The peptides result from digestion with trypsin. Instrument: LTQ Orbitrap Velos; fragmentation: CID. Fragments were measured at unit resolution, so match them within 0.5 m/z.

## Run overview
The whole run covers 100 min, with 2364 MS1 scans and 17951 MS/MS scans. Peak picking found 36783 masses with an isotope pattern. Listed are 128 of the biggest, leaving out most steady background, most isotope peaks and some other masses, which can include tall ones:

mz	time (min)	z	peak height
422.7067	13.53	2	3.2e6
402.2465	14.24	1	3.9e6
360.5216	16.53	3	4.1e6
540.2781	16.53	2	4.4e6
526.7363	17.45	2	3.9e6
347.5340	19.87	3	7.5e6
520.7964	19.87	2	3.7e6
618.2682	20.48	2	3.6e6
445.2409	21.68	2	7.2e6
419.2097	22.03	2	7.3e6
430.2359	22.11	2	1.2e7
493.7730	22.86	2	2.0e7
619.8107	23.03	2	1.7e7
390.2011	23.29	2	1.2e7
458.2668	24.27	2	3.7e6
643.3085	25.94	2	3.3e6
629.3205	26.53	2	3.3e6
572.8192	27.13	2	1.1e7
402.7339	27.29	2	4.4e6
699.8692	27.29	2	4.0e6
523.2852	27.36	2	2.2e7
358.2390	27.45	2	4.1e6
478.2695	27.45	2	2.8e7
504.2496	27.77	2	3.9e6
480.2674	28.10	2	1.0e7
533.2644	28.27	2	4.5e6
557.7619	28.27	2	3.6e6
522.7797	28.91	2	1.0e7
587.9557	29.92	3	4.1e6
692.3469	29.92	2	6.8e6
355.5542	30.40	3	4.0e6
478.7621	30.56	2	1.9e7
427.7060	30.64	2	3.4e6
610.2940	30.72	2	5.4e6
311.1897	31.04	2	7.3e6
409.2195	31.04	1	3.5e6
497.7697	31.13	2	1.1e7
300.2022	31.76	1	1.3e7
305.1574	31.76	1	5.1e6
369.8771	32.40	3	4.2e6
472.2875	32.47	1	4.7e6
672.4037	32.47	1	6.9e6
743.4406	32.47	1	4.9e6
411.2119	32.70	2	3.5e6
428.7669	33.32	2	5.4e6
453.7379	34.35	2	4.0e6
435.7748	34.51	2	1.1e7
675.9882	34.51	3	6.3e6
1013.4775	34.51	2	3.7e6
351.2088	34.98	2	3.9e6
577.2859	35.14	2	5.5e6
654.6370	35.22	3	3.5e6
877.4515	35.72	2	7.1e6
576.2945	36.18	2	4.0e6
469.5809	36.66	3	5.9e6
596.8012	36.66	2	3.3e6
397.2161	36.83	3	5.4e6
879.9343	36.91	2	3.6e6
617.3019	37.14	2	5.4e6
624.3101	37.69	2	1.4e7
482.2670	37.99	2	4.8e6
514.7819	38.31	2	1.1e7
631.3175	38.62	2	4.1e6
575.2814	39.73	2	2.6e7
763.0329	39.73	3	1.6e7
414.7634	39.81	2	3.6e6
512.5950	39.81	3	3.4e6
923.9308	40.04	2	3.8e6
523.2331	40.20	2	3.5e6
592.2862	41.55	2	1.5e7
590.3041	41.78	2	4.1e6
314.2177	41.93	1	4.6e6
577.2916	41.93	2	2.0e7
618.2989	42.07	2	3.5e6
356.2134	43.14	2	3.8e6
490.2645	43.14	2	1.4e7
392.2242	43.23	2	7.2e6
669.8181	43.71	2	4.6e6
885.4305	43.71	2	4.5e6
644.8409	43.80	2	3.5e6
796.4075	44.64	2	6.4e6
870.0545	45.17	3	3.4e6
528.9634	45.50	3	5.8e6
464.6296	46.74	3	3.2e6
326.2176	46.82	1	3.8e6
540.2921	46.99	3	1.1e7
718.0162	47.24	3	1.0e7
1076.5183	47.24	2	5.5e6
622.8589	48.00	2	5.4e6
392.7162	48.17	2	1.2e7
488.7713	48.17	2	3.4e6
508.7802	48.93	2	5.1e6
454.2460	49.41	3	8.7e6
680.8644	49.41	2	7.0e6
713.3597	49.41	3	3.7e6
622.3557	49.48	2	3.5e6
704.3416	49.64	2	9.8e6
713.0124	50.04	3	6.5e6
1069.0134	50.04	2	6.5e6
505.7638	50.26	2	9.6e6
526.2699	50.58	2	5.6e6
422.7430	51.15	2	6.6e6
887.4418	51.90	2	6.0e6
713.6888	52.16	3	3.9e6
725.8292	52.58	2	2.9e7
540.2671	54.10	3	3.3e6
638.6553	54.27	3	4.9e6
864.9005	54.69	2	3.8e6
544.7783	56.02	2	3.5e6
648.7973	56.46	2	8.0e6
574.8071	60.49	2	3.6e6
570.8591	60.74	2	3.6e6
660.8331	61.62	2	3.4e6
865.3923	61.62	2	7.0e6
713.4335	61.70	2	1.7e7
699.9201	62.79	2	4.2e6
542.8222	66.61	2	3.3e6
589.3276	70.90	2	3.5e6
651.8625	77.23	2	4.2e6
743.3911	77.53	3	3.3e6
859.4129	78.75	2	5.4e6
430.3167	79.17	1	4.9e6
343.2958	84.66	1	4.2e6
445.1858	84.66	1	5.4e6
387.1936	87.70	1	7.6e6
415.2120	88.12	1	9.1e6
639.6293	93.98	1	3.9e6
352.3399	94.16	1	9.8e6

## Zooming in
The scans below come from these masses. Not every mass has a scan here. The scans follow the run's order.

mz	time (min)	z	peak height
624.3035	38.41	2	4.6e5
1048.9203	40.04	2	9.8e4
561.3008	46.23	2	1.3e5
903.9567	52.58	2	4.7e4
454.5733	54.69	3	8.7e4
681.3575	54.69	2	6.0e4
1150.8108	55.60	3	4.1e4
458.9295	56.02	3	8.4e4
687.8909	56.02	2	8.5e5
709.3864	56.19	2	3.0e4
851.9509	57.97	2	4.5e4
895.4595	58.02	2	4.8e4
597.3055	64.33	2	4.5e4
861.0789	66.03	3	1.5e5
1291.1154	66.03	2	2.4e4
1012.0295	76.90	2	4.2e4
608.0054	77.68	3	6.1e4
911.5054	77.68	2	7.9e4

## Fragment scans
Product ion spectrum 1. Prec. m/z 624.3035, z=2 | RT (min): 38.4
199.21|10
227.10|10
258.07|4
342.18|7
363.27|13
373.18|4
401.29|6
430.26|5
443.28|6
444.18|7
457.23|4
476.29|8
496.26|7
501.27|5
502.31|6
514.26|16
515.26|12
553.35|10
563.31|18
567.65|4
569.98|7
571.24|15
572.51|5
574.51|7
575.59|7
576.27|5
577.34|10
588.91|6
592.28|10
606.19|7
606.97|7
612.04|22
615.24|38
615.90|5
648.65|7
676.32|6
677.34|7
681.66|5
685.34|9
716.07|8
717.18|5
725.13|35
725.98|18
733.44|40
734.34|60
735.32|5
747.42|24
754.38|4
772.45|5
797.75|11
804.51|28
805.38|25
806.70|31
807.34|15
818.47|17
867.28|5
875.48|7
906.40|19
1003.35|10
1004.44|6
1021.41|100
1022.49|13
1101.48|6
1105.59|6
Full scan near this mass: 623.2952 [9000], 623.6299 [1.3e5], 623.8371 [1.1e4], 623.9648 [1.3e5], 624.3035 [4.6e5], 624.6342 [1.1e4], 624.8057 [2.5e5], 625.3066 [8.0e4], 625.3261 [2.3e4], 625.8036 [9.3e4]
Sequences that fit:
1) LIDTAYNYM[Oxidation]K | very strong
Labelled peaks: a2 199.21; b2 227.10; b3 342.18; b4 443.28; y3 457.23; b5-H2O 496.26; b5 514.26; y4 571.24; prec-H2O++ 615.24; b6 677.34; y5 734.34; y5 isotope 735.32; y6 805.38; y7 906.40; y8-H2O 1003.35; y8 1021.41; y8 isotope 1022.49; b9 1101.48

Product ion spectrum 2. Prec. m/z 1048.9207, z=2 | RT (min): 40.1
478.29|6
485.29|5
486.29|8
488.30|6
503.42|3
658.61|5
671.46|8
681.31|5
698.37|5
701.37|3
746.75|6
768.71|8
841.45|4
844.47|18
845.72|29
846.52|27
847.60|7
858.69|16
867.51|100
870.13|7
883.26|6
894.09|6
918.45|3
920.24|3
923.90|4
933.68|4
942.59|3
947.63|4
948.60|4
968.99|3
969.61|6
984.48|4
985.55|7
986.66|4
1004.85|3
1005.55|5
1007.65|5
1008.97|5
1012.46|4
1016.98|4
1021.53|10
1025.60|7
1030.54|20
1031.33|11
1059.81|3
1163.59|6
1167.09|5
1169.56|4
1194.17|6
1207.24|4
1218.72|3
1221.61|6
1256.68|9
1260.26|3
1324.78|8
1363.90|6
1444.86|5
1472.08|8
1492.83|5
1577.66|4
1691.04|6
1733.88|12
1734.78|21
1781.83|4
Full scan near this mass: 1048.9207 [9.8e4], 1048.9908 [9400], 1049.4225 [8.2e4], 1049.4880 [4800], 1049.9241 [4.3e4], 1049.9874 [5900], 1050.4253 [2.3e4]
Sequences that fit: no confident match

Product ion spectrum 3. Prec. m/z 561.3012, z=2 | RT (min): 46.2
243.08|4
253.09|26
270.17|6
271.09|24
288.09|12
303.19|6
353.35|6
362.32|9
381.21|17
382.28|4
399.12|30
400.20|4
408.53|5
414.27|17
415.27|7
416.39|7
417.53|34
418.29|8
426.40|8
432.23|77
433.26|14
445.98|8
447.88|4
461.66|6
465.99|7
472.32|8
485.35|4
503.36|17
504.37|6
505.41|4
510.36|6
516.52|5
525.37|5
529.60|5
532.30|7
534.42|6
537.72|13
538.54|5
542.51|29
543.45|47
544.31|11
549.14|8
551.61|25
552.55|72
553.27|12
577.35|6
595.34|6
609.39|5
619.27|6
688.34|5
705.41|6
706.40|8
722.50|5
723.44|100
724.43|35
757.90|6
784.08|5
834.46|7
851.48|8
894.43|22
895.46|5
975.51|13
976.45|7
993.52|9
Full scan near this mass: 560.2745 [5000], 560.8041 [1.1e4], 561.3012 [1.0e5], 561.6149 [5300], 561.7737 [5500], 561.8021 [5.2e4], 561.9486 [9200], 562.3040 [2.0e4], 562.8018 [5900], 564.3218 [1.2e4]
Sequences that fit: unassigned

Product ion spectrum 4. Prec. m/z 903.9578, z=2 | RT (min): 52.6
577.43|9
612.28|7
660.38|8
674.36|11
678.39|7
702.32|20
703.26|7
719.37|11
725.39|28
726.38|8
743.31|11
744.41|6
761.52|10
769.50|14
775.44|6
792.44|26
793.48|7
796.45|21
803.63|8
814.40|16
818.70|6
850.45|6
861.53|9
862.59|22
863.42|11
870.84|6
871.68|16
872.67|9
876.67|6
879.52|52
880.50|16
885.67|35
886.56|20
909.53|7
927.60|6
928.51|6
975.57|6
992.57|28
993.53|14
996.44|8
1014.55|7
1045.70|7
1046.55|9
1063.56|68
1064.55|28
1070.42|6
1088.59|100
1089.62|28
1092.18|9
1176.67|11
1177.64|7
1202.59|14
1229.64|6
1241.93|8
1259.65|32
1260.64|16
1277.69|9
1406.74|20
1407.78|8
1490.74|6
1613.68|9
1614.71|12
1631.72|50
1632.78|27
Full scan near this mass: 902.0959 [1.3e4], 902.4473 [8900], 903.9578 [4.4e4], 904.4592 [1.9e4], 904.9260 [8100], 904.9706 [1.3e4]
Sequences that fit:
1) AAEEGATIALSNTAM[Oxidation]ALR at M+1 | very strong
Labelled peaks: y5 577.43; b7-H2O 612.28; y6-H2O 660.38; y6 678.39; b8-H2O 725.39; b8-H2O isotope 726.38; b8 743.31; b8 isotope 744.41; y7-NH3 775.44; y7 792.44; y7 isotope 793.48; b9-H2O 796.45; b9 814.40; y8-H2O 861.53; y8 879.52; y8 isotope 880.50; b10-H2O 909.53; b10 927.60; y9-NH3 975.57; y9 992.57; y9 isotope 993.53; b11-H2O 996.44; b11 1014.55; y10-H2O 1045.70; y10-NH3 1046.55; y10 1063.56; y10 isotope 1064.55; y11 1176.67; y11 isotope 1177.64; b13 1229.64; y12 1277.69; a16 1490.74; b17-NH3 1614.71; b17 1631.72; b17 isotope 1632.78

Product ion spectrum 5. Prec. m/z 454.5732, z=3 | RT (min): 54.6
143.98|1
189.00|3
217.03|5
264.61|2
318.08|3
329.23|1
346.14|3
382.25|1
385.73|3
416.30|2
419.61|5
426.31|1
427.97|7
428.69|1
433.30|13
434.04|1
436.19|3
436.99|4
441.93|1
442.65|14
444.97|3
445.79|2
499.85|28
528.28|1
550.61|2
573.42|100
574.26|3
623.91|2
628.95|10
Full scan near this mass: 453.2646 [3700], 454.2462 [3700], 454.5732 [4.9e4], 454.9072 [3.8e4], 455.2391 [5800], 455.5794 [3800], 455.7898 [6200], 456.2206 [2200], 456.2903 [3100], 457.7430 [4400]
Sequences that fit:
1) DTFN[Deamidated]LLEQRPK | strong
Labelled peaks: a2 189.00; b2 217.03; b3-H2O 346.14; y6++ 385.73; y10+++ 416.30; y7-H2O++ 433.30; y7++ 442.65; y8++ 499.85; y9++ 573.42

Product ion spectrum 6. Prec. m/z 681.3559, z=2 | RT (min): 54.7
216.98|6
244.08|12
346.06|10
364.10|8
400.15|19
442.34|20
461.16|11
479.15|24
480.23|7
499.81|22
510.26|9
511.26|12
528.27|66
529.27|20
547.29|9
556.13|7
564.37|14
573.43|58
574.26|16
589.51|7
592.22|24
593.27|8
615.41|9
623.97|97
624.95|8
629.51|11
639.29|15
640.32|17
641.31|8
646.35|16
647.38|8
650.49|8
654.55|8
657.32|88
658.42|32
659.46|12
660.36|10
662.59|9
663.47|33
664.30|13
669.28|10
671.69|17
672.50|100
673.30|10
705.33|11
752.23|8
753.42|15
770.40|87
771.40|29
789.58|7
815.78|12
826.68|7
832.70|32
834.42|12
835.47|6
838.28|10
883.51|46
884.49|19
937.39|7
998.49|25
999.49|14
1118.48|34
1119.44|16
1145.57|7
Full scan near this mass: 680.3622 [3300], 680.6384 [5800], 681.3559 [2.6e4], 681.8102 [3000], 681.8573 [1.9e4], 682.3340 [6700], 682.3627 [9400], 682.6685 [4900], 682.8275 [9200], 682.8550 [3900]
Same neutral mass as scan 5, in a different charge state and at about the same time. The peaks in common include scan 5's b2, y7++, y8++ and y9++.
Sequences that fit:
1) DTFN[Deamidated]LLEQRPK | very strong
Labelled peaks: b2 216.98; y2 244.08; b3-H2O 346.06; b3 364.10; y3 400.15; y7++ 442.34; b4-H2O 461.16; b4 479.15; b4 isotope 480.23; y8++ 499.81; y4-H2O 510.26; y4-NH3 511.26; y4 528.27; y4 isotope 529.27; y9++ 573.43; b5 592.22; b5 isotope 593.27; y10++ 623.97; y5-H2O 639.29; y5-NH3 640.32; y5-NH3 isotope 641.31; y5 657.32; y5 isotope 658.42; prec-H2O++ 672.50; b6 705.33; y6-NH3 753.42; y6 770.40; y6 isotope 771.40; b7 834.42; b7 isotope 835.47; y7 883.51; y7 isotope 884.49; y8 998.49; y8 isotope 999.49; b9 1118.48; b9 isotope 1119.44; y9 1145.57

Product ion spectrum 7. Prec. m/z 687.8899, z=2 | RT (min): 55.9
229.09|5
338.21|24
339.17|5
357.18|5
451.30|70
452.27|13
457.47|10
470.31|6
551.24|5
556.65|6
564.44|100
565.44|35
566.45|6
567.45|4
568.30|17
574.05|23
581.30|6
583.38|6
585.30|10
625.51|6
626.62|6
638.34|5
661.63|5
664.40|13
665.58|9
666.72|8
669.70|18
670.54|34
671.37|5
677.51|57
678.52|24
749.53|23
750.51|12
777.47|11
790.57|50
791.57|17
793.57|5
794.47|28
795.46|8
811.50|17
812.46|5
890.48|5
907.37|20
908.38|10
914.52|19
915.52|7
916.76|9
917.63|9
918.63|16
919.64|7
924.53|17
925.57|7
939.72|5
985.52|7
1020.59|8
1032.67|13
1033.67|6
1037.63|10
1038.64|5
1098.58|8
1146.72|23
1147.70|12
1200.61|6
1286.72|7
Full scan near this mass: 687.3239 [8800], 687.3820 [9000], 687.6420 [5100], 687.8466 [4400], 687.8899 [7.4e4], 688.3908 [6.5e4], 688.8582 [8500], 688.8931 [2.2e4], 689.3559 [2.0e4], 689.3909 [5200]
Sequences that fit:
1) VENNQLIILYR | very strong
Labelled peaks: b2 229.09; y2 338.21; y3 451.30; y3 isotope 452.27; y4 564.44; y4 isotope 565.44; b5-NH3 568.30; y9++ 574.05; b5 585.30; y10++ 638.34; y5 677.51; y5 isotope 678.52; y6 790.57; y6 isotope 791.57; b7-H2O 793.57; b7-NH3 794.47; b7-NH3 isotope 795.46; b7 811.50; b7 isotope 812.46; y7 918.63; y7 isotope 919.64; b8 924.53; b8 isotope 925.57; b9-NH3 1020.59; y8 1032.67; y8 isotope 1033.67; b9 1037.63; b9 isotope 1038.64; y9 1146.72; y9 isotope 1147.70; b10 1200.61

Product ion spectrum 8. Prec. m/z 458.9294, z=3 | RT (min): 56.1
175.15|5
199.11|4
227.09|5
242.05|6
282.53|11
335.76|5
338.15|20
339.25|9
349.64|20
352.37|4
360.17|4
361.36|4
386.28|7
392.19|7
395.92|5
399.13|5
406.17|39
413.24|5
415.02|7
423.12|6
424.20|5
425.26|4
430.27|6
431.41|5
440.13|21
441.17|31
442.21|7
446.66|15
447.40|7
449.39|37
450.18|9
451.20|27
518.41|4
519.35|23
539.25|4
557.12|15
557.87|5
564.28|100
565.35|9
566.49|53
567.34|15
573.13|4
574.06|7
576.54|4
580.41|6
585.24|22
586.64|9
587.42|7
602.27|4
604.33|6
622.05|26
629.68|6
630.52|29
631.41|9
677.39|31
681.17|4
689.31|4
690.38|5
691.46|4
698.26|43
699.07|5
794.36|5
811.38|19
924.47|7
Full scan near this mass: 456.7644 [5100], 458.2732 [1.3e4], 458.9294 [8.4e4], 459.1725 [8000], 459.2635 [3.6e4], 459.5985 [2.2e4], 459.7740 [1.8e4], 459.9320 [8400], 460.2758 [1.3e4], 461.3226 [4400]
The same neutral mass as scan 7, at another charge and at about the same time. The peaks in common include scan 7's b5, b7, b8, y2, y3, y4 and y5.
Sequences that fit:
1) VENNQLIILYR | very strong
Labelled peaks: y1 175.15; y2 338.15; b6++ 349.64; y6++ 395.92; b7++ 406.17; b4-NH3 440.13; y3 451.20; b9++ 519.35; y4 564.28; y4 isotope 565.35; b5 585.24; y5 677.39; b6 698.26; b6 isotope 699.07; b7-NH3 794.36; b7 811.38; b8 924.47

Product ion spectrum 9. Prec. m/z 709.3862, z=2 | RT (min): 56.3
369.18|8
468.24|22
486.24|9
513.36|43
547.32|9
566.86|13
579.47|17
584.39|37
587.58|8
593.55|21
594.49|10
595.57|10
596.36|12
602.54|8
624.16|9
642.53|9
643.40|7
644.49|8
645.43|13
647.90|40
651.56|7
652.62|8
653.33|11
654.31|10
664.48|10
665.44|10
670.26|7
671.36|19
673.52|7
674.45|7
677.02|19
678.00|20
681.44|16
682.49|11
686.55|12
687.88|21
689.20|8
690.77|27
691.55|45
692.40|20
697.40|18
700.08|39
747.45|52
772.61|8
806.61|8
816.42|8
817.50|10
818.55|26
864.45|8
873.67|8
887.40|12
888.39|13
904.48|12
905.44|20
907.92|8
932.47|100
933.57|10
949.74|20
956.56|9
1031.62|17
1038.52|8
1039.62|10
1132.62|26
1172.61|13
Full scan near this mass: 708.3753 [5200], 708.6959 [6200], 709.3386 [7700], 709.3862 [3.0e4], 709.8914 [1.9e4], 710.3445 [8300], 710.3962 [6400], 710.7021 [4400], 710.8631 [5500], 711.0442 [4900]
Sequences that fit:
1) DGITVNAYAPGIVK | very strong
Labelled peaks: b4-H2O 369.18; b5-H2O 468.24; b5 486.24; y5 513.36; y11++ 566.86; y6 584.39; b7-H2O 653.33; b7 671.36; prec-H2O++ 700.08; y7 747.45; b8-H2O 816.42; y8 818.55; b9-H2O 887.40; b9-NH3 888.39; b9 905.44; y9 932.47; y9 isotope 933.57; y10 1031.62; y11 1132.62; b12 1172.61

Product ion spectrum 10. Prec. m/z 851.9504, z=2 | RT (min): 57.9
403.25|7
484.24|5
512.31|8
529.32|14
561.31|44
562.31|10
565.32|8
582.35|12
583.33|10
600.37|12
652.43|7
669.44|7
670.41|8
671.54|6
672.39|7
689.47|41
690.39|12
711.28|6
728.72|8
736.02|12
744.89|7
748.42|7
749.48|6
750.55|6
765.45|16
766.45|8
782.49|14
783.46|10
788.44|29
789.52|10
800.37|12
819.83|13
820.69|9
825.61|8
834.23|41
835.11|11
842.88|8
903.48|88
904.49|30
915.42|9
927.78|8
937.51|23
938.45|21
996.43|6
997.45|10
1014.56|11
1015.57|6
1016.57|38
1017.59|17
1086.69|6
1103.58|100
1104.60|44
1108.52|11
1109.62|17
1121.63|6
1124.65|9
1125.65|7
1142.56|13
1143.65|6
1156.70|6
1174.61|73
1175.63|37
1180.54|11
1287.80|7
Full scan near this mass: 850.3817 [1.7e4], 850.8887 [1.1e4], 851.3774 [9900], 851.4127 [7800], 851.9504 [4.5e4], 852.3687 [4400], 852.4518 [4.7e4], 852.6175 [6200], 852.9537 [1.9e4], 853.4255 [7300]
Sequences that fit:
1) LTSNLASLDVQGTLDR | very strong
Labelled peaks: y3 403.25; b5-NH3 512.31; b5 529.32; y5 561.31; y5 isotope 562.31; b6-H2O 582.35; b6 600.37; b7-H2O 669.44; b7-NH3 670.41; y6-NH3 672.39; y6 689.47; y6 isotope 690.39; y14-H2O++ 736.02; y14++ 744.89; b8-H2O 782.49; y7 788.44; y7 isotope 789.52; b8 800.37; prec-H2O++ 842.88; y8 903.48; y8 isotope 904.49; b9 915.42; b10-H2O 996.43; b10-NH3 997.45; b10 1014.56; b10 isotope 1015.57; y9 1016.57; y9 isotope 1017.59; y10-NH3 1086.69; y10 1103.58; y10 isotope 1104.60; b11-H2O 1124.65; b11 1142.56; b11 isotope 1143.65; y11-H2O 1156.70; y11 1174.61; y11 isotope 1175.63; y12 1287.80

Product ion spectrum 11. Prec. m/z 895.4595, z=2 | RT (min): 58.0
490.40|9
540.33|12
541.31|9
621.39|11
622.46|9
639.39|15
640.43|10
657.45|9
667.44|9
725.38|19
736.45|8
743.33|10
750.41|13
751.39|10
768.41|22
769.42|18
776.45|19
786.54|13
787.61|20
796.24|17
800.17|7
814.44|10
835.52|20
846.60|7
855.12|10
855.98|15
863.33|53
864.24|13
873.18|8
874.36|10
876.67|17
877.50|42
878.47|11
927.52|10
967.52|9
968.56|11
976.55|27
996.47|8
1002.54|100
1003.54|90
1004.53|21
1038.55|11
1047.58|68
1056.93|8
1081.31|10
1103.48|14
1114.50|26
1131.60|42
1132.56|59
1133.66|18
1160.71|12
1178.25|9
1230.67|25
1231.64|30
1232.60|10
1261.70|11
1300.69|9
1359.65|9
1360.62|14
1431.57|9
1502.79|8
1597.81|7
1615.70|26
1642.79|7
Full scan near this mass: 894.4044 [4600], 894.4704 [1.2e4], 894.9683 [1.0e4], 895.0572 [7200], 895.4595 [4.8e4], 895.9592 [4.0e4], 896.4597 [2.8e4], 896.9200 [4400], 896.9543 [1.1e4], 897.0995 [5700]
Sequences that fit:
1) AAEEGATIALSNTAMALR | very strong
Labelled peaks: y4 490.40; b8-H2O 725.38; b8 743.33; y7 776.45; b9 814.44; y8-NH3 846.60; y8 863.33; y8 isotope 864.24; b10 927.52; y9 976.55; b11-H2O 996.47; y10 1047.58; y11 1160.71; y12 1261.70; b14 1300.69; b15 1431.57; b16 1502.79; b17-H2O 1597.81; b17 1615.70

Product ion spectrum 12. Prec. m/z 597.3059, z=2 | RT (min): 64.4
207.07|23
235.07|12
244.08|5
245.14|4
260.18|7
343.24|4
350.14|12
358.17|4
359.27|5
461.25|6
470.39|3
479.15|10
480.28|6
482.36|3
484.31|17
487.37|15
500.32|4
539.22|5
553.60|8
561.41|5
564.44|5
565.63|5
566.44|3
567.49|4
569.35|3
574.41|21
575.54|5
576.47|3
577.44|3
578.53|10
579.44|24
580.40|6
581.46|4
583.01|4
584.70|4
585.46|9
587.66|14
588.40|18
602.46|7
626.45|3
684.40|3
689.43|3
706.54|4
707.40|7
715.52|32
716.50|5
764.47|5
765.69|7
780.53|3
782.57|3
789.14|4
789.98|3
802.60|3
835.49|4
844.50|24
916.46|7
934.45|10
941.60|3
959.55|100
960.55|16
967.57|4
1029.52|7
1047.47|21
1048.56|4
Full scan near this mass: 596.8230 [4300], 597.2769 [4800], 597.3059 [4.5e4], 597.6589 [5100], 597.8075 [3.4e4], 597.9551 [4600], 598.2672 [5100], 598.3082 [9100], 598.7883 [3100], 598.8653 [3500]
Sequences that fit:
1) SFDELDQVLK | very strong
Labelled peaks: a2 207.07; b2 235.07; y2 260.18; b3 350.14; y3 359.27; b4-H2O 461.25; y4-NH3 470.39; b4 479.15; y4 487.37; b5-H2O 574.41; b5-H2O isotope 575.54; prec-H2O++ 588.40; y5 602.46; b6 707.40; y6 715.52; y6 isotope 716.50; b7 835.49; y7 844.50; b8-H2O 916.46; b8 934.45; y8-H2O 941.60; y8 959.55; y8 isotope 960.55; b9-H2O 1029.52; b9 1047.47; b9 isotope 1048.56

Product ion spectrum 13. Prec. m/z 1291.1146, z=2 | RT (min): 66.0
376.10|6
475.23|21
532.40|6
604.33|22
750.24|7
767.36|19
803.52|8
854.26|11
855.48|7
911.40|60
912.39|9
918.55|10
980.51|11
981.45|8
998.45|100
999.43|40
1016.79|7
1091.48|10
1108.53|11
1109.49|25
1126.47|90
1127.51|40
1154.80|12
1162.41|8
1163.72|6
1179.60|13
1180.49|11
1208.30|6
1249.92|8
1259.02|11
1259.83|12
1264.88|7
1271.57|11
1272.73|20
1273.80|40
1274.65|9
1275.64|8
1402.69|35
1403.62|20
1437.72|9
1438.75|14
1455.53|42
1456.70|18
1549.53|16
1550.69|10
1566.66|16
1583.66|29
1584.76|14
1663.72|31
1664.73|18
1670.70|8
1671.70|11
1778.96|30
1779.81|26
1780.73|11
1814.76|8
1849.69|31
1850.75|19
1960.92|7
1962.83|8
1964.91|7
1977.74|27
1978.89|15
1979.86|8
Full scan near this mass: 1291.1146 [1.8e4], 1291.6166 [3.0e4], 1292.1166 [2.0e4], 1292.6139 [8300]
Sequences that fit:
1) GVVYISLADNM[Oxidation]LYQSGSYEVNSR | very strong
Labelled peaks: y3 376.10; y4 475.23; b5 532.40; y5 604.33; y6-NH3 750.24; y6 767.36; b8 803.52; y7 854.26; y8 911.40; y8 isotope 912.39; b9 918.55; y9-H2O 980.51; y9 998.45; y9 isotope 999.43; y10-H2O 1108.53; y10-NH3 1109.49; y10 1126.47; y10 isotope 1127.51; b11-NH3 1162.41; y20++ 1163.72; b11 1179.60; b11 isotope 1180.49; y11-H2O 1271.57; y12 1402.69; y12 isotope 1403.62; b13-H2O 1437.72; b13-NH3 1438.75; b13 1455.53; b13 isotope 1456.70; y13 1549.53; y13 isotope 1550.69; b14-NH3 1566.66; b14 1583.66; b14 isotope 1584.76; y14 1663.72; y14 isotope 1664.73; b15 1670.70; y15 1778.96; y15 isotope 1779.81; b17 1814.76; y16 1849.69; y16 isotope 1850.75; b18-NH3 1960.92; y17 1962.83; b18 1977.74; b18 isotope 1978.89

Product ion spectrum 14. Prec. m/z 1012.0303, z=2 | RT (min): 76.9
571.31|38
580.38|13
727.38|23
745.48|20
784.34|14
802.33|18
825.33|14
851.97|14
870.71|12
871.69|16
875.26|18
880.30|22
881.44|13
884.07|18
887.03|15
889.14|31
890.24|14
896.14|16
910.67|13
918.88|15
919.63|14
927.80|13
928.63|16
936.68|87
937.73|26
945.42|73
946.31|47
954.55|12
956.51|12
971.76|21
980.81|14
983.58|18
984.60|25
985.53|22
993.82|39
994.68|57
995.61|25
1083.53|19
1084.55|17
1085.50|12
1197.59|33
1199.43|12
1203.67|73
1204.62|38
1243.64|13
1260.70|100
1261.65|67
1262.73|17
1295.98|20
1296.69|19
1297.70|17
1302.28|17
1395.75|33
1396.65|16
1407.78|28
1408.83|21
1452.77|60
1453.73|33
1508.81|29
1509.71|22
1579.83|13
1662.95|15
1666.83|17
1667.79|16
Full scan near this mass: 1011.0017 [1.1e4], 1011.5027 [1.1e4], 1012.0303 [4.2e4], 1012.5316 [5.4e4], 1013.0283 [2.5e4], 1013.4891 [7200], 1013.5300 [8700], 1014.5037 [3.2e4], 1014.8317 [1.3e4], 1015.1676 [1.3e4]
Sequences that fit:
1) SVAVSATFGPGIHLDPLNLD | very strong
Labelled peaks: y5 571.31; b8-H2O 745.48; b18++ 889.14; y8 or b19-H2O++ 936.68; b11-H2O 956.51; y11 1203.67; y11 isotope 1204.62; y12-NH3 1243.64; y12 1260.70; y12 isotope 1261.65; y13 1407.78; y13 isotope 1408.83; b15 1452.77; b15 isotope 1453.73; y14 1508.81; y14 isotope 1509.71; y15 1579.83; b17 1662.95; y16 1666.83; y16 isotope 1667.79

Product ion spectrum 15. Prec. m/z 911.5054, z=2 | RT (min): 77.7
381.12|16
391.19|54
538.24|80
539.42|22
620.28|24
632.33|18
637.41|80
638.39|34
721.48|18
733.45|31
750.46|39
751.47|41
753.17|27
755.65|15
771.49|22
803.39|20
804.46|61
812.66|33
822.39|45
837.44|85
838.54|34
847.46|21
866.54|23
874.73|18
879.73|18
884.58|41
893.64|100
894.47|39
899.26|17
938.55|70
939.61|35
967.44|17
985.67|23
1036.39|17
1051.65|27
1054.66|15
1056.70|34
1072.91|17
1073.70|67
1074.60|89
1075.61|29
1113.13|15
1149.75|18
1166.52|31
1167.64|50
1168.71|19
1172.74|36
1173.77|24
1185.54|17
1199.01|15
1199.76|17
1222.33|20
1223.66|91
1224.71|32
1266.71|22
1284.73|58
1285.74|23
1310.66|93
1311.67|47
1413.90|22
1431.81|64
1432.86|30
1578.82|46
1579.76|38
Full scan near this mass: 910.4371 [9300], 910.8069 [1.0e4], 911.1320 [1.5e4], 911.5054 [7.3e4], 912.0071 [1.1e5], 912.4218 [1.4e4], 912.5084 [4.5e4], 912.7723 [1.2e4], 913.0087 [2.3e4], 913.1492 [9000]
Sequences that fit:
1) VVISLSGDLTSLVFM[Oxidation]PK | very strong
Labelled peaks: b4-H2O 381.12; y3 391.19; y4 538.24; y4 isotope 539.42; y5-NH3 620.28; y5 637.41; y5 isotope 638.39; y6 750.46; b8 771.49; y15-H2O++ 803.39; y15++ 812.66; y7 837.44; y7 isotope 838.54; b9-H2O 866.54; b9 884.58; y8 938.55; y8 isotope 939.61; b10 985.67; y9 1051.65; b11-H2O 1054.66; y10 1166.52; b12-H2O 1167.64; b12-H2O isotope 1168.71; b12 1185.54; y11 1223.66; y11 isotope 1224.71; b13-H2O 1266.71; b13 1284.73; b13 isotope 1285.74; y12 1310.66; y12 isotope 1311.67; b14 1431.81; b14 isotope 1432.86; b15 1578.82; b15 isotope 1579.76

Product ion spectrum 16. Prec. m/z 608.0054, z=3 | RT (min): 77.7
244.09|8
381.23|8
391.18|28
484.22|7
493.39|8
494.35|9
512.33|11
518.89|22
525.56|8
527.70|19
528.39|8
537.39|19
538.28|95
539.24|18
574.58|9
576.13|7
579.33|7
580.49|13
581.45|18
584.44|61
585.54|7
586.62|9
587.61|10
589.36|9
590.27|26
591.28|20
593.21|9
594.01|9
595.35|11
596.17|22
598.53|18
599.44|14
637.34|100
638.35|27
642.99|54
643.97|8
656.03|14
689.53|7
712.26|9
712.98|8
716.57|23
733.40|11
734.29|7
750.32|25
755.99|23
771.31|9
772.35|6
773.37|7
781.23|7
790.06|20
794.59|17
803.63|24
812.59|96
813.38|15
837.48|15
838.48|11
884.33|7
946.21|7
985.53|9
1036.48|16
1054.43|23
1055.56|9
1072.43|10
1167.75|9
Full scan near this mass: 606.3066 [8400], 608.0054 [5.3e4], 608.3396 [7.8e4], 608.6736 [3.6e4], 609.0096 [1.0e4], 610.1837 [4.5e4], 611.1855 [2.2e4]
The same neutral mass as scan 15, in a different charge state and at about the same time. Recurring here: scan 15's b9, b10, y3, y4, y5, y6, y7 and y15++.
Sequences that fit:
1) VVISLSGDLTSLVFM[Oxidation]PK | very strong
Labelled peaks: y2 244.09; b4-H2O 381.23; y3 391.18; b10++ 493.39; b5-H2O 494.35; b5 512.33; y4 538.28; y4 isotope 539.24; b6-H2O 581.45; b12++ 593.21; y5 637.34; b13++ 642.99; y12++ 656.03; y13++ 712.26; b14++ 716.57; y6-NH3 733.40; y6 750.32; y14++ 755.99; b8 771.31; b15++ 790.06; y15++ 812.59; y7 837.48; b9 884.33; b10 985.53; b11 1072.43

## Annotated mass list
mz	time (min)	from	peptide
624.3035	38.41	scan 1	LIDTAYNYM[Oxidation]K
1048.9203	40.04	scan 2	unlabelled
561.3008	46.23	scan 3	unlabelled
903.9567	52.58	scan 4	AAEEGATIALSNTAM[Oxidation]ALR at M+1
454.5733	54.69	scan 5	DTFN[Deamidated]LLEQRPK
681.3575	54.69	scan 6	DTFN[Deamidated]LLEQRPK
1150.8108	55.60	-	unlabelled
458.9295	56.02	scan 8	VENNQLIILYR
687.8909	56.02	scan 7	VENNQLIILYR
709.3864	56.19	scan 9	DGITVNAYAPGIVK
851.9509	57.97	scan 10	LTSNLASLDVQGTLDR
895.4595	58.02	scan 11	AAEEGATIALSNTAMALR
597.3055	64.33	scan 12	SFDELDQVLK
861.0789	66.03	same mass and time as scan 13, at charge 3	GVVYISLADNM[Oxidation]LYQSGSYEVNSR
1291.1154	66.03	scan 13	GVVYISLADNM[Oxidation]LYQSGSYEVNSR
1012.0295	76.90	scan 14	SVAVSATFGPGIHLDPLNLD
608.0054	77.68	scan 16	VVISLSGDLTSLVFM[Oxidation]PK
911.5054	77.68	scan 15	VVISLSGDLTSLVFM[Oxidation]PK